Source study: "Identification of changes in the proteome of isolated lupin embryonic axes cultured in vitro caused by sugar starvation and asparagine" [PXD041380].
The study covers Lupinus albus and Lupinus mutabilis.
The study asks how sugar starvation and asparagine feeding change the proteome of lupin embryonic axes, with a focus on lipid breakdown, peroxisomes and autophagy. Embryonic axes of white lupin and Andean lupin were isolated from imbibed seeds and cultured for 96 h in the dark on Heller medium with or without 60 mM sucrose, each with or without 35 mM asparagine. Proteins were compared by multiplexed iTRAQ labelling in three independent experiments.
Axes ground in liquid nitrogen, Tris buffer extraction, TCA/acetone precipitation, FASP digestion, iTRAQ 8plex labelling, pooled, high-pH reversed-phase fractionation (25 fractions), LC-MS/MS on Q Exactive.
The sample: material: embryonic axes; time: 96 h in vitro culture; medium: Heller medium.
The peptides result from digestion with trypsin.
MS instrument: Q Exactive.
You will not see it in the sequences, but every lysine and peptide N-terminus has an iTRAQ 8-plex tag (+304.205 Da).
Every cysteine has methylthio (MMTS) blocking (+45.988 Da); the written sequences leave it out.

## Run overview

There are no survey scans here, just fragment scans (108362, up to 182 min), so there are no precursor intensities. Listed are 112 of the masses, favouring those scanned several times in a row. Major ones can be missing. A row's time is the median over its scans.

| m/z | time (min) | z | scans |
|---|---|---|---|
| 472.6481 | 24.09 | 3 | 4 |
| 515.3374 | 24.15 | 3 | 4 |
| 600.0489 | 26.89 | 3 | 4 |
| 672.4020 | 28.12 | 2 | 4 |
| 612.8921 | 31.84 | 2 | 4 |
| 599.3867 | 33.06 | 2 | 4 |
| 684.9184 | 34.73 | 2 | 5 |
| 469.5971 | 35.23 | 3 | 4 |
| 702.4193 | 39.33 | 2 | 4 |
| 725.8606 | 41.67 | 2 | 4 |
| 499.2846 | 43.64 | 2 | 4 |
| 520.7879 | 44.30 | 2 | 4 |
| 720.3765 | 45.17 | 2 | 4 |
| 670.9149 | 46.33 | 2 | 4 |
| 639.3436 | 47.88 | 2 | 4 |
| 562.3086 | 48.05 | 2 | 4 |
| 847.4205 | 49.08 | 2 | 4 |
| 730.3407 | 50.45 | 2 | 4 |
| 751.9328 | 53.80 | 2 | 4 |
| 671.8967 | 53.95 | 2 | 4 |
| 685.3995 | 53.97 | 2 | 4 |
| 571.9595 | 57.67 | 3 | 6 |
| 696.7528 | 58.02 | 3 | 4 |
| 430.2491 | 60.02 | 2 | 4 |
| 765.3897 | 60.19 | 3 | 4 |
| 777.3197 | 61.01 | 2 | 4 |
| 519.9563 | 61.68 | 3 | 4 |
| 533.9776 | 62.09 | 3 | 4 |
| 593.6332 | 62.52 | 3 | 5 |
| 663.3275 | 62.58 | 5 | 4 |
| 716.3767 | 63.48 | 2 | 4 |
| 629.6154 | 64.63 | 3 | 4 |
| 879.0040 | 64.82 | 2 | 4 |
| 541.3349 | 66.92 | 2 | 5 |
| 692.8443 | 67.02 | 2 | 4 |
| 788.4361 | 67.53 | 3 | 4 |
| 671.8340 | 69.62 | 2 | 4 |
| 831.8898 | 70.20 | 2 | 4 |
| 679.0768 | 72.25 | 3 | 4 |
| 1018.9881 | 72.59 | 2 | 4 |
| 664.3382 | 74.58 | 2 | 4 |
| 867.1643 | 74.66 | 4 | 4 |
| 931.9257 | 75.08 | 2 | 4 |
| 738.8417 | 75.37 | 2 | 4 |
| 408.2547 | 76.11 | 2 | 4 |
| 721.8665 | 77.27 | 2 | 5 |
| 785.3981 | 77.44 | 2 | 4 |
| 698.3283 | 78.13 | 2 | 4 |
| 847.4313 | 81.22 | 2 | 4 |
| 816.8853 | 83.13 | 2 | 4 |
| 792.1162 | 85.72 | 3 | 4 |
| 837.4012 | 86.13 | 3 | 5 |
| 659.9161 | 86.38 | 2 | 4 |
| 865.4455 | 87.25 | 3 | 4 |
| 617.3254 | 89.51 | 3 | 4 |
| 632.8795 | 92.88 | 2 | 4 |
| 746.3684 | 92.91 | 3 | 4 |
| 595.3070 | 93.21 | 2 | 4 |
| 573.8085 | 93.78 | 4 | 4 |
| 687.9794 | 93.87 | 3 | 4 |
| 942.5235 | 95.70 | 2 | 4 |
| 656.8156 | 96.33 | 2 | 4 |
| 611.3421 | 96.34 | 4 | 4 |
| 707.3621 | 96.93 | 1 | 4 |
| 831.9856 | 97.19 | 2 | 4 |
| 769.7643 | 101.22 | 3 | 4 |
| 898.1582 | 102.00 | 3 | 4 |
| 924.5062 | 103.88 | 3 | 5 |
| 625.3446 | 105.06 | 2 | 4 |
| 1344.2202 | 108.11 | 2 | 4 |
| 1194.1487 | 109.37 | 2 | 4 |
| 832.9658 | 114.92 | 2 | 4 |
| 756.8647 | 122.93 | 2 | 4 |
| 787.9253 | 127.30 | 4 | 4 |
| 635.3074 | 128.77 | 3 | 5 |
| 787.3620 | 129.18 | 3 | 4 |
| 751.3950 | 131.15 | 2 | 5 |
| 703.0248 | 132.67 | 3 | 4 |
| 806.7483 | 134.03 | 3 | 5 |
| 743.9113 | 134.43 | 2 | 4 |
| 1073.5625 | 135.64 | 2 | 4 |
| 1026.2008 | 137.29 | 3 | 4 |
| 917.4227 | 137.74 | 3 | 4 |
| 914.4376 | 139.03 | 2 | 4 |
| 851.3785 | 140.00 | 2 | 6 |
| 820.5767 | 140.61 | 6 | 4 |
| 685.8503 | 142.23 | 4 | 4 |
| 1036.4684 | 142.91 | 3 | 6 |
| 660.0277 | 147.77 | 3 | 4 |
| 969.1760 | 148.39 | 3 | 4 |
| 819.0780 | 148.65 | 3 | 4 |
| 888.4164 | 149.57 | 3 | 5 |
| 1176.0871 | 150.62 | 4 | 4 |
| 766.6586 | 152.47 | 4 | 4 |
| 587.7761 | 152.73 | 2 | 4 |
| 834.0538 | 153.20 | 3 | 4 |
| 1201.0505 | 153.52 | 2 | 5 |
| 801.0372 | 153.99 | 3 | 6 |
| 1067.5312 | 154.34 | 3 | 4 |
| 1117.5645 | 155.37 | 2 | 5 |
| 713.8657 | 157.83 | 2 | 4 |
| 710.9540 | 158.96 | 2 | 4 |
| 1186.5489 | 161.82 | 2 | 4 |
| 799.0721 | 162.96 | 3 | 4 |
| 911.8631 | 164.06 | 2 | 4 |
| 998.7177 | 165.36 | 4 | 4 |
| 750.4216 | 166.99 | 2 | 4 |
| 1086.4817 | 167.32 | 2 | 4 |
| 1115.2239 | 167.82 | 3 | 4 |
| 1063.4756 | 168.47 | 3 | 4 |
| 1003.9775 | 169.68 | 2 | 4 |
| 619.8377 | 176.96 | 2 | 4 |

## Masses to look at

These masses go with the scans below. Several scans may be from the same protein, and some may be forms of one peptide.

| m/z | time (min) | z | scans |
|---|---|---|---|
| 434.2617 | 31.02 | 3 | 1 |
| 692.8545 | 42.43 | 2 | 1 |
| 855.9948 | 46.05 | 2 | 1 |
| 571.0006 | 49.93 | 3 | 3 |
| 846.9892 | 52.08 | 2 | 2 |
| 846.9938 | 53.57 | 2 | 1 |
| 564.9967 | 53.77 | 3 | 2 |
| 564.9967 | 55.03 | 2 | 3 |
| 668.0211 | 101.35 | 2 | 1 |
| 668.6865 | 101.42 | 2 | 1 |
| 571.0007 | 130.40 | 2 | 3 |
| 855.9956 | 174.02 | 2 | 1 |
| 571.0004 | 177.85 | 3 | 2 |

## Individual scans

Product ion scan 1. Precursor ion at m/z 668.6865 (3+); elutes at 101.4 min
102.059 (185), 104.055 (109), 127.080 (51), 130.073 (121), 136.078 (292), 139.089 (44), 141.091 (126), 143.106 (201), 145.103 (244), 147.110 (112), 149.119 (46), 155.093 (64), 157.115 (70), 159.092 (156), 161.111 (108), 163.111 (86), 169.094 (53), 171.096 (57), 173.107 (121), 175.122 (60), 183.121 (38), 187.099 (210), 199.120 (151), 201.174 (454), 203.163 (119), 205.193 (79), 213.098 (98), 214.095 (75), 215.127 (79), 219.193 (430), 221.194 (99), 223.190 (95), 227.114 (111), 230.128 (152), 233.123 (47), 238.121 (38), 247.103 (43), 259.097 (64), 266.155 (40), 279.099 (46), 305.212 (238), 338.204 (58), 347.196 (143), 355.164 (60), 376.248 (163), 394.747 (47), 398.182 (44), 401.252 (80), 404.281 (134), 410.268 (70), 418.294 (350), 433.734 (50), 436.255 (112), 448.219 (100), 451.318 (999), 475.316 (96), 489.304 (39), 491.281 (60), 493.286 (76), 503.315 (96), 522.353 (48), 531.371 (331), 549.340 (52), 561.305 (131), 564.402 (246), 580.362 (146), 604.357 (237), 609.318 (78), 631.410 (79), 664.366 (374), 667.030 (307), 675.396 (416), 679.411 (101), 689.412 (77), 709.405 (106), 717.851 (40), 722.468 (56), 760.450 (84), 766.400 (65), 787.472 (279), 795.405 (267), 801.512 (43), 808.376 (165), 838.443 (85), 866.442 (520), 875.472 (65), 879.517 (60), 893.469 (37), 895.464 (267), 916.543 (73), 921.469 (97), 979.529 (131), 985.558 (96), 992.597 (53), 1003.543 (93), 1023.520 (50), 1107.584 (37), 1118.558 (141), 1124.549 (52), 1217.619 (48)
Ranked matches: {"MLDMALQGEEEK selected as M+2": "99%"}
Annotation: {"Imm-M": 104.055, "intact tag": 305.212, "b1+": 436.255, "y1+": 451.318, "b2+": 549.340, "y2+": 580.362, "b3+": 664.366, "y3+": 709.405, "b4+": 795.405, "y4+": 838.443, "b5+": 866.442, "y5+": 895.464, "b6+": 979.529, "y6+": 1023.520, "b7+": 1107.584}

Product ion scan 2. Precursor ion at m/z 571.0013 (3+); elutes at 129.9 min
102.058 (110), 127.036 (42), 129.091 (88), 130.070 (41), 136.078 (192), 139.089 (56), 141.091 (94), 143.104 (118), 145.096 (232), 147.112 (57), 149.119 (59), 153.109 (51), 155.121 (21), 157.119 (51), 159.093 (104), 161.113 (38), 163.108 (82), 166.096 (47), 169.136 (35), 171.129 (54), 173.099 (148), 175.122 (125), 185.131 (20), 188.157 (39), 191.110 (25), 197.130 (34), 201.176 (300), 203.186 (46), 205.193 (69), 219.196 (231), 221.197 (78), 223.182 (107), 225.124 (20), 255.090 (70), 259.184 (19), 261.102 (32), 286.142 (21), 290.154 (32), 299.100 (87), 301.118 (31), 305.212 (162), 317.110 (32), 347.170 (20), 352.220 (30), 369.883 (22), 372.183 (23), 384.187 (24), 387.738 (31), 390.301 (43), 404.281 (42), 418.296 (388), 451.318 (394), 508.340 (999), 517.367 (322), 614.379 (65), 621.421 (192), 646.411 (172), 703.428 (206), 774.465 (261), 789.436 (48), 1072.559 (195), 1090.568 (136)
Ranked matches: {"LVEGAN[+0.9840]GGSIGK": "90%"}
Annotation: {"intact tag": 305.212, "internal N[+0.9840]GGS": 317.110, "a1+": 390.301, "b1+": 418.296, "y1+": 451.318, "y2+": 508.340, "b2+": 517.367, "y3+": 621.421, "b3+": 646.411, "b4+": 703.428, "b5+": 774.465, "b9-H2O+": 1072.559, "b9+": 1090.568}

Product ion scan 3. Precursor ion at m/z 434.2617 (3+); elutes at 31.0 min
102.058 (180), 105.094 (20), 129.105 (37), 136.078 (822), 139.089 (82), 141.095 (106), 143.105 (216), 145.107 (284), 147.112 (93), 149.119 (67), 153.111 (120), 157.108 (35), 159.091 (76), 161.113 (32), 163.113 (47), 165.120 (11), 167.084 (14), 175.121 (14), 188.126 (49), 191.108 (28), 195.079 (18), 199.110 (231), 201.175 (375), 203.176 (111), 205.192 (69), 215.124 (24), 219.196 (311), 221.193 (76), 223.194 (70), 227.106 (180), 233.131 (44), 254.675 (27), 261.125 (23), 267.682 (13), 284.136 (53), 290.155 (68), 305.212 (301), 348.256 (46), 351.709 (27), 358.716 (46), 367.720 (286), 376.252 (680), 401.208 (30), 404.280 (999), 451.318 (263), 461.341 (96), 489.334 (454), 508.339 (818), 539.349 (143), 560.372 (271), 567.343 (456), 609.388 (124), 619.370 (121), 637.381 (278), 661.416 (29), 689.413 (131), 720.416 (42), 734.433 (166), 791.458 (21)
Ranked matches: no confident match

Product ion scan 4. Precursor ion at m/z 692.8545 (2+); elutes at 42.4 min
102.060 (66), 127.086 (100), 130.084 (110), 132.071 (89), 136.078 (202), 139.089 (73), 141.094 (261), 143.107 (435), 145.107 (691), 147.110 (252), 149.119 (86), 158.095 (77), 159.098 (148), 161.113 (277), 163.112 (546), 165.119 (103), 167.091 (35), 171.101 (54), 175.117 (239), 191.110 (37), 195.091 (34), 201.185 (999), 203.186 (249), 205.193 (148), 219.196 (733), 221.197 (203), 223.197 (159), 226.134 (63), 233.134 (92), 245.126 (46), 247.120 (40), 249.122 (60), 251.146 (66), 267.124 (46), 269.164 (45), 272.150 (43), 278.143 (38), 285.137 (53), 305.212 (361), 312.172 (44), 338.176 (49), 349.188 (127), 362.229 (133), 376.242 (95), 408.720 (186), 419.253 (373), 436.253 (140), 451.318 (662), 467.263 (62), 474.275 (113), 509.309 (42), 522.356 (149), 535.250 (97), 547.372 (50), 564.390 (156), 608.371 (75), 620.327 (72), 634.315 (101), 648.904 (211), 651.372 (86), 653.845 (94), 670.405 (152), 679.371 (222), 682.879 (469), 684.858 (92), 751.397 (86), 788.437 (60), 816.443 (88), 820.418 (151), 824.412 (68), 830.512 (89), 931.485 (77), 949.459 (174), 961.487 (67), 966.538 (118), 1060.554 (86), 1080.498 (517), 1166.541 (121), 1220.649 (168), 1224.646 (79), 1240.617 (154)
Ranked matches: {"MESVVGESSR": "90%"}
Annotation: {"y1-NH3+": 158.095, "y1+": 175.117, "y2-NH3+": 245.126, "intact tag": 305.212, "y3+": 349.188, "b1+": 436.253, "y5+": 535.250, "y6+": 634.315, "b4+": 751.397, "y8+": 820.418, "y9+": 949.459}

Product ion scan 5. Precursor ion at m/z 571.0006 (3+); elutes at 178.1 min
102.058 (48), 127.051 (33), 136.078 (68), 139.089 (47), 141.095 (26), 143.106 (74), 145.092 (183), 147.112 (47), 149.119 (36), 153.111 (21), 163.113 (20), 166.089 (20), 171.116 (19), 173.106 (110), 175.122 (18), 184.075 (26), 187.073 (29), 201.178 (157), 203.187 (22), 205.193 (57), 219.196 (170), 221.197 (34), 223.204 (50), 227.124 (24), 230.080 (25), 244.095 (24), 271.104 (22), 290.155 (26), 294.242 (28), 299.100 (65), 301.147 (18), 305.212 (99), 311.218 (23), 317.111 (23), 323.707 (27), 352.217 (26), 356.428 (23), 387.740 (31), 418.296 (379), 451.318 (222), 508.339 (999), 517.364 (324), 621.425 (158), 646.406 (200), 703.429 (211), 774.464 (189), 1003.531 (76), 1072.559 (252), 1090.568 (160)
Same precursor as scan 2, but 48 min later. The peaks in common include scan 2's b2+, b3+, b4+, b5+, b9+, y1+, y2+ and y3+.
Ranked matches: {"LVEGAN[+0.9840]GGSIGK": "90%"}
Annotation: {"internal GAN[+0.9840]": 244.095, "intact tag": 305.212, "y3++": 311.218, "internal N[+0.9840]GGS": 317.111, "b1+": 418.296, "y1+": 451.318, "y2+": 508.339, "b2+": 517.364, "y3+": 621.425, "b3+": 646.406, "b4+": 703.429, "b5+": 774.464, "b8+": 1003.531, "b9-H2O+": 1072.559, "b9+": 1090.568}

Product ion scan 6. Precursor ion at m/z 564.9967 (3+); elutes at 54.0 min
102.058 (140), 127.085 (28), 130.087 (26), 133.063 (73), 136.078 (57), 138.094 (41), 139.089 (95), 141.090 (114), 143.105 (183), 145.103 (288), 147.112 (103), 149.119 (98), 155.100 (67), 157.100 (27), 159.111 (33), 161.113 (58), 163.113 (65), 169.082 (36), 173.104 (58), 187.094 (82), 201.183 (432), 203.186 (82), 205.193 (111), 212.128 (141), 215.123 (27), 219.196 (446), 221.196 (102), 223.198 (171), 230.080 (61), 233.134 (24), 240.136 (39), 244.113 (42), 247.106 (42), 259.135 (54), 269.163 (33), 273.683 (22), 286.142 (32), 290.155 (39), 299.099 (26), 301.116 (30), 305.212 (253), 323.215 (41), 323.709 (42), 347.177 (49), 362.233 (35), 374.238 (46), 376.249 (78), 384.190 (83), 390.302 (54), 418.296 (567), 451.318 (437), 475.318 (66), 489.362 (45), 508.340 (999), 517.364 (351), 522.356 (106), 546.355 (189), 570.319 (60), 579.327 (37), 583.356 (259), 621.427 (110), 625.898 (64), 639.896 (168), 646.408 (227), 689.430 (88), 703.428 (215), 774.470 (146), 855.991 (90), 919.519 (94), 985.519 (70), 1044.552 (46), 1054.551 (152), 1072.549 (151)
Against scan 5, the neutral mass is about 18.01 Da lighter. Recurring here: that scan's b1+, b2+, b3+, b4+, b5+, y1+, y2+ and y3+. Moved by the same mass: that scan's b8+ to 985.519, b9+ to 1072.549.
Ranked matches: {"LVEGAN[-17.0265]GGSIGK": "70%"}
Annotation: {"internal VEG": 286.142, "internal N[-17.0265]GGS": 299.099, "intact tag": 305.212, "y5-H2O++": 374.238, "a1+": 390.302, "b1+": 418.296, "y1+": 451.318, "y2+": 508.340, "b2+": 517.364, "y3+": 621.427, "b3+": 646.408, "b4+": 703.428, "b5+": 774.470, "y7+": 919.519, "b8+": 985.519, "b9-H2O+": 1054.551, "b9+": 1072.549}

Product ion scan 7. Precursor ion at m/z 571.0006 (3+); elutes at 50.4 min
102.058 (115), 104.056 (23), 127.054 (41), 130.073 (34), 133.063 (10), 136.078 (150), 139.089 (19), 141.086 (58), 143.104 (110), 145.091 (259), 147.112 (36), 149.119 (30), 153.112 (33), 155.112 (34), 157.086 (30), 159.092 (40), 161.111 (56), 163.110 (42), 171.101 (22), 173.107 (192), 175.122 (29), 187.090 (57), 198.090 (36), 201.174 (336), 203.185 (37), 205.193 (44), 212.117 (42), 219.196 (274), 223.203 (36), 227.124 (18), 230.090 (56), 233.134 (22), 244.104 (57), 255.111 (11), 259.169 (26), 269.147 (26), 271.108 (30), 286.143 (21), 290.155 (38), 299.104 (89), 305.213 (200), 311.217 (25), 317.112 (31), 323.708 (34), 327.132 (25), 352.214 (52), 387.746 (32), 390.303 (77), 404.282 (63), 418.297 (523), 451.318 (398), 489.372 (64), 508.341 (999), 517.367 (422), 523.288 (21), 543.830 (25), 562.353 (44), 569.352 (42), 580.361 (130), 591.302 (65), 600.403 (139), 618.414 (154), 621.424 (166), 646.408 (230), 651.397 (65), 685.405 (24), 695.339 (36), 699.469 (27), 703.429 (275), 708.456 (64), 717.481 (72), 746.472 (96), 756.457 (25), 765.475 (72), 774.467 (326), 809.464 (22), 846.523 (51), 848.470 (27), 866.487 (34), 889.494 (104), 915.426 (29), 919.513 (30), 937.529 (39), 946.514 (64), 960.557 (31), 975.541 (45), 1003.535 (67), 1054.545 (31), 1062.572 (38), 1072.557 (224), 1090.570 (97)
The same precursor as scan 5, but 128 min earlier. Recurring here: that scan's b4+, b5+, b8+, b9+, y1+, y2+, y3+ and y3++.
Ranked matches: {"LVEGAN[+0.9840]GGSIGK": "99%"}
Annotation: {"internal VEG": 286.143, "intact tag": 305.213, "y3++": 311.217, "internal N[+0.9840]GGS": 317.112, "a1+": 390.303, "b1+": 418.297, "y1+": 451.318, "a2+": 489.372, "y2+": 508.341, "b2+": 517.367, "a3+": 618.414, "y3+": 621.424, "b3+": 646.408, "b4+": 703.429, "y4+": 708.456, "a5+": 746.472, "b5-H2O+": 756.457, "y5+": 765.475, "b5+": 774.467, "b6+": 889.494, "y7-H2O+": 919.513, "y7+": 937.529, "b7+": 946.514, "a8+": 975.541, "b8+": 1003.535, "a9+": 1062.572, "b9-H2O+": 1072.557, "b9+": 1090.570}

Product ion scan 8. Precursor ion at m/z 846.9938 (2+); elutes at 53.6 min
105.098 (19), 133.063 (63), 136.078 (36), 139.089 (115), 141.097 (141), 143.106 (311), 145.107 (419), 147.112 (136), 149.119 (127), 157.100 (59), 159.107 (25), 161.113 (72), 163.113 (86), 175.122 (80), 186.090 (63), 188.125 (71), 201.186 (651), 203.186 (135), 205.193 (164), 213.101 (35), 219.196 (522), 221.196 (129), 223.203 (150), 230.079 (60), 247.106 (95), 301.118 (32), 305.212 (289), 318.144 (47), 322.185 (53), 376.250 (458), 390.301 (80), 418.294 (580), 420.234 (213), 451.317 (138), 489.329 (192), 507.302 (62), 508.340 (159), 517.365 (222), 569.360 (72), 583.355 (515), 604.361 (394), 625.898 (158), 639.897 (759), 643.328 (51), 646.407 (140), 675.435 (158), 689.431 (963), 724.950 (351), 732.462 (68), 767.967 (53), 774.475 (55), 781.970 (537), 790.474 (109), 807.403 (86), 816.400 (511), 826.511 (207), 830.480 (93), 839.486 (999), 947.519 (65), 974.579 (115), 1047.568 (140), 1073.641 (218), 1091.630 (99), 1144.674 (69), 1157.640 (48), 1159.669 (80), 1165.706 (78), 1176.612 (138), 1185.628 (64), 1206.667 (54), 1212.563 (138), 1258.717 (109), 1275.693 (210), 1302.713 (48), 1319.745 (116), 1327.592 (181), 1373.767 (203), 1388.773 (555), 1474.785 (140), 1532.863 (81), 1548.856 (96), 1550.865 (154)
Ranked matches: {"LVEGAN[-17.0265]GGSIGK": "35%"}
Annotation: {"intact tag": 305.212, "a1+": 390.301, "b1+": 418.294, "y1+": 451.317, "y2+": 508.340, "b2+": 517.365, "b3+": 646.407, "b5+": 774.475, "y9+": 1047.568, "a10+": 1157.640, "y10+": 1176.612, "b10+": 1185.628, "y11+": 1275.693}

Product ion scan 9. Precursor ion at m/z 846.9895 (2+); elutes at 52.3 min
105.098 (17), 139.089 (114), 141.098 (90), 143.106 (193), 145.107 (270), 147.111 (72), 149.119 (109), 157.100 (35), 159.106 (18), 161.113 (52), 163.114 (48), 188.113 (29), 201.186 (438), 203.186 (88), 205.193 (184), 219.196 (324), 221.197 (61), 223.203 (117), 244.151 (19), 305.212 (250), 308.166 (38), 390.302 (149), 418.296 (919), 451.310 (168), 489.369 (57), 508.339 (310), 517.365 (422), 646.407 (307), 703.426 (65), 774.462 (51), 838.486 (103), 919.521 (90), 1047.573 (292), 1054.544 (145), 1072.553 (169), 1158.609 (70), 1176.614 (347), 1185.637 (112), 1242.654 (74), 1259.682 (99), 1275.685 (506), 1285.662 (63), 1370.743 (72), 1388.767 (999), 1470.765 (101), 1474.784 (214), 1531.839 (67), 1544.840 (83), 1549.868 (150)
Compared with scan 5, this peptide measures about 18.02 Da lighter. Shared peaks include scan 5's b1+, b2+, b3+, b4+, b5+ and y2+. Shifted by that mass: scan 5's b9+ to 1072.553.
Ranked matches: {"LVEGAN[-17.0265]GGSIGK": "70%"}
Annotation: {"intact tag": 305.212, "a1+": 390.302, "b1+": 418.296, "a2+": 489.369, "y2+": 508.339, "b2+": 517.365, "b3+": 646.407, "b4+": 703.426, "b5+": 774.462, "prec-NH3++": 838.486, "y7+": 919.521, "y9+": 1047.573, "b9-H2O+": 1054.544, "b9+": 1072.553, "y10-H2O+": 1158.609, "y10+": 1176.614, "b10+": 1185.637, "b11+": 1242.654, "y11+": 1275.685}

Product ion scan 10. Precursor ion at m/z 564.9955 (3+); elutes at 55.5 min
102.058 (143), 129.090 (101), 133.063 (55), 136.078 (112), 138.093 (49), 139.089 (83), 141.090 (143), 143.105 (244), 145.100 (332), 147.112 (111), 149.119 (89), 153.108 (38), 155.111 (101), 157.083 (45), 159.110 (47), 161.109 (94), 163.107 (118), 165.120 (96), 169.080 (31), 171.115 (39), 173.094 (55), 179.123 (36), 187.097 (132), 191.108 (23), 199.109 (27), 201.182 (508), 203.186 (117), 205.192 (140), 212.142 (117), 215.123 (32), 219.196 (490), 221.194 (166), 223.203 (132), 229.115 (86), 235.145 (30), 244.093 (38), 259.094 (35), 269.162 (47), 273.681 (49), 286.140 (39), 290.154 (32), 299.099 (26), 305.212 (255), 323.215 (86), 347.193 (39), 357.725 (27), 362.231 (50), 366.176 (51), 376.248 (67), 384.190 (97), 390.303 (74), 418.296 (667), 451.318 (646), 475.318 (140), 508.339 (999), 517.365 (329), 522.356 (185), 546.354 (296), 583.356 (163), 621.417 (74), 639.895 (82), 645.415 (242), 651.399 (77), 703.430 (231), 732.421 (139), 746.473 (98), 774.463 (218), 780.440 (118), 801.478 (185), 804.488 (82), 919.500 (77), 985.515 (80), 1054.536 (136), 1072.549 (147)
Against scan 5, this peptide measures about 18.02 Da lighter. The peaks in common include that scan's b1+, b2+, b4+, b5+, y1+, y2+ and y3+. Shifted by that mass: scan 5's b8+ to 985.515, b9+ to 1072.549.
Ranked matches: {"LVEGAN[-17.0265]GGSIGK": "75%"}
Annotation: {"internal VEG": 286.140, "internal N[-17.0265]GGS": 299.099, "intact tag": 305.212, "a1+": 390.303, "b1+": 418.296, "y1+": 451.318, "y2+": 508.339, "b2+": 517.365, "y3+": 621.417, "b4+": 703.430, "a5+": 746.473, "b5+": 774.463, "y6-H2O+": 804.488, "y7+": 919.500, "b8+": 985.515, "b9-H2O+": 1054.536, "b9+": 1072.549}

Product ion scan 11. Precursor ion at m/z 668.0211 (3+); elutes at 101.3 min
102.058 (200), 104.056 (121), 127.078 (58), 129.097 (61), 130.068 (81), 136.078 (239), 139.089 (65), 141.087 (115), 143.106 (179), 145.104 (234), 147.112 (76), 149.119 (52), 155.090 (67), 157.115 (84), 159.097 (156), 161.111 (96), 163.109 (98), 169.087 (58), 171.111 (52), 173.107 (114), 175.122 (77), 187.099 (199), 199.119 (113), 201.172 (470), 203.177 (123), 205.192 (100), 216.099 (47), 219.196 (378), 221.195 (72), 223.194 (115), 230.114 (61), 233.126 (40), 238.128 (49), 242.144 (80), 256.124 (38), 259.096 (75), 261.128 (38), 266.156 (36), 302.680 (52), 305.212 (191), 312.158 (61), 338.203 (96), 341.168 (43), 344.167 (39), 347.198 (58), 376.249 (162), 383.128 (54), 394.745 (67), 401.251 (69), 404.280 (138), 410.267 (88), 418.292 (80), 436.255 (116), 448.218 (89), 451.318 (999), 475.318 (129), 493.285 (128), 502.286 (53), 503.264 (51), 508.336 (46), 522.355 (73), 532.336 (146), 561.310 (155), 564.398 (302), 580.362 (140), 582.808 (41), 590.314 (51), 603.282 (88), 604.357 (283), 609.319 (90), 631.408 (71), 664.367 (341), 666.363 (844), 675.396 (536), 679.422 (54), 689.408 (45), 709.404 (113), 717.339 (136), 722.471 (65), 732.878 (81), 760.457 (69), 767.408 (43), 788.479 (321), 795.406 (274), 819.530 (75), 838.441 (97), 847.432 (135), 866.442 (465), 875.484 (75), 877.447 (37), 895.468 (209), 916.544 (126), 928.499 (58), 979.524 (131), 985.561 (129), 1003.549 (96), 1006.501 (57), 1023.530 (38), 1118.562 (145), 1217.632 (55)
Ranked matches: {"MLDMALQGEEEK": "99%"}
Annotation: {"intact tag": 305.212, "b1+": 436.255, "y1+": 451.318, "y6-H2O++": 503.264, "y2+": 580.362, "b3+": 664.367, "y3+": 709.404, "a4+": 767.408, "b4+": 795.406, "y4+": 838.441, "b5+": 866.442, "y5-H2O+": 877.447, "y5+": 895.468, "b6+": 979.524, "y6-NH3+": 1006.501, "y6+": 1023.530}

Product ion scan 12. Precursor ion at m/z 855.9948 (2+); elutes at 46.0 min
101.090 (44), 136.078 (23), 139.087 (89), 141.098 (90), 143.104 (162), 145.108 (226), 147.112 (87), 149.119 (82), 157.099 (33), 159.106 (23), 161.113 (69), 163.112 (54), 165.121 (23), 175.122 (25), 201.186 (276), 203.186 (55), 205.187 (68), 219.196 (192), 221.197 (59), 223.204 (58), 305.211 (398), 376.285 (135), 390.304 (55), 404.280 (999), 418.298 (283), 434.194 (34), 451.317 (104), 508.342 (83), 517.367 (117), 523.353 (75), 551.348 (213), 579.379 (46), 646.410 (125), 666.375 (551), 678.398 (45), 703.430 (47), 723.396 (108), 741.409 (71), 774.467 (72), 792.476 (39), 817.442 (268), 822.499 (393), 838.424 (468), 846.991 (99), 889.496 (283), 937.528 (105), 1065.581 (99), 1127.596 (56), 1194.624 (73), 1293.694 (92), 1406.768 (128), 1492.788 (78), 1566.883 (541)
Same neutral mass as scan 5, in a different charge state, but 132 min earlier. Shared peaks include that scan's b1+, b2+, b3+, b4+, b5+, y1+ and y2+.
Ranked matches: {"LVEGAN[+0.9840]GGSIGK": "99%"}
Annotation: {"intact tag": 305.211, "a1+": 390.304, "b1+": 418.298, "y1+": 451.317, "y2+": 508.342, "b2+": 517.367, "b3+": 646.410, "b4+": 703.430, "b5+": 774.467, "y6+": 822.499, "prec-H2O++": 846.991, "b6+": 889.496, "y7+": 937.528, "y9+": 1065.581, "y10+": 1194.624, "y11+": 1293.694}

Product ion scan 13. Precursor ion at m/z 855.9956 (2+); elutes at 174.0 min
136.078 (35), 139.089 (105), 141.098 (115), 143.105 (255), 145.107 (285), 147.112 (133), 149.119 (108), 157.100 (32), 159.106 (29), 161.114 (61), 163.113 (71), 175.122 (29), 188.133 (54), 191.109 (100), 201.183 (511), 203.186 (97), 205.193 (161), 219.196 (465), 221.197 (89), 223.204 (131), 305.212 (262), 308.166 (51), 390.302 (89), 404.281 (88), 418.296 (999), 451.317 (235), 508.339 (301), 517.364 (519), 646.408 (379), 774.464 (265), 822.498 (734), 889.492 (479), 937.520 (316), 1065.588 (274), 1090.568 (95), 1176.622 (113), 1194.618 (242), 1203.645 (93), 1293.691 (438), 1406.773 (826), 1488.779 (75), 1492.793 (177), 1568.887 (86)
The same precursor as scan 12, but 128 min later. Shared peaks include scan 12's b6+, y1+, y2+, y6+, y7+, y9+, y10+ and y11+.
Ranked matches: {"LVEGAN[+0.9840]GGSIGK": "99%"}
Annotation: {"intact tag": 305.212, "a1+": 390.302, "b1+": 418.296, "y1+": 451.317, "y2+": 508.339, "b2+": 517.364, "b3+": 646.408, "b5+": 774.464, "y6+": 822.498, "b6+": 889.492, "y7+": 937.520, "y9+": 1065.588, "b9+": 1090.568, "y10-H2O+": 1176.622, "y10+": 1194.618, "b10+": 1203.645, "y11+": 1293.691}

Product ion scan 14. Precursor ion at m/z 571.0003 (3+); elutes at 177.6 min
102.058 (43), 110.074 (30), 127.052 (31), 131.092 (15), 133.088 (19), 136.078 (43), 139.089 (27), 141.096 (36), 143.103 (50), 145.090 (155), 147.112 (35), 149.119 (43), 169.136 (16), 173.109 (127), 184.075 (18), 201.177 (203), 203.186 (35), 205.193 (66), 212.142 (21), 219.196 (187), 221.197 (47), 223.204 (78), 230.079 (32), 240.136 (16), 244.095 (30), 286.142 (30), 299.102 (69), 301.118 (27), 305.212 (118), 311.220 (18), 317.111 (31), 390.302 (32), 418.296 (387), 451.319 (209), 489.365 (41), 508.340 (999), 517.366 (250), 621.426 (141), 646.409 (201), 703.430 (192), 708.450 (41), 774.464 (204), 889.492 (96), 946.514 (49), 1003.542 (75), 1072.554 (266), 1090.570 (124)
The same precursor as scan 5. Shared peaks include scan 5's b4+, b5+, b8+, b9+, y1+, y2+, y3+ and y3++.
Ranked matches: {"LVEGAN[+0.9840]GGSIGK": "99%"}
Annotation: {"internal N[+0.9840]GG": 230.079, "internal GAN[+0.9840]": 244.095, "internal VEG": 286.142, "intact tag": 305.212, "y3++": 311.220, "internal N[+0.9840]GGS": 317.111, "a1+": 390.302, "b1+": 418.296, "y1+": 451.319, "a2+": 489.365, "y2+": 508.340, "b2+": 517.366, "y3+": 621.426, "b3+": 646.409, "b4+": 703.430, "y4+": 708.450, "b5+": 774.464, "b6+": 889.492, "b7+": 946.514, "b8+": 1003.542, "b9-H2O+": 1072.554, "b9+": 1090.570}

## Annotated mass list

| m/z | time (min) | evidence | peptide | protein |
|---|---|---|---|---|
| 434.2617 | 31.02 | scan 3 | unknown | - |
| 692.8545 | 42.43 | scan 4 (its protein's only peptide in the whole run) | MESVVGESSR | Prostaglandin E synthase 2 (A0A6A5NPJ8) (rests on one peptide) |
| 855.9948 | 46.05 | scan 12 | LVEGAN[+0.9840]GGSIGK | PR10.2A (or a close relative) |
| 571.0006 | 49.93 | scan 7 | LVEGAN[+0.9840]GGSIGK | PR10.2A (or a close relative) |
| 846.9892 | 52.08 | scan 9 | LVEGAN[-17.0265]GGSIGK (uncertain) | PR10.2A (or a close relative), if the peptide is right |
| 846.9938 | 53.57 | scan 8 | LVEGAN[-17.0265]GGSIGK (only a guess) | PR10.2A (or a close relative), if the peptide is right |
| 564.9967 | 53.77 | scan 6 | LVEGAN[-17.0265]GGSIGK (uncertain) | PR10.2A (or a close relative), if the peptide is right |
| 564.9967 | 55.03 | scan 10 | LVEGAN[-17.0265]GGSIGK (uncertain) | PR10.2A (or a close relative), if the peptide is right |
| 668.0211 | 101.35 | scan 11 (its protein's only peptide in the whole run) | MLDMALQGEEEK | Phytochrome (A0A6A4QVJ5) (rests on one peptide) |
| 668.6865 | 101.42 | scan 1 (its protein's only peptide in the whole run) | MLDMALQGEEEK selected as M+2 | Phytochrome (A0A6A4QVJ5) (rests on one peptide) |
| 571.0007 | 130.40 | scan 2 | LVEGAN[+0.9840]GGSIGK | PR10.2A (or a close relative) |
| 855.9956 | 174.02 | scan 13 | LVEGAN[+0.9840]GGSIGK | PR10.2A (or a close relative) |
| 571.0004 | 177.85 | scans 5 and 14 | LVEGAN[+0.9840]GGSIGK | PR10.2A (or a close relative) |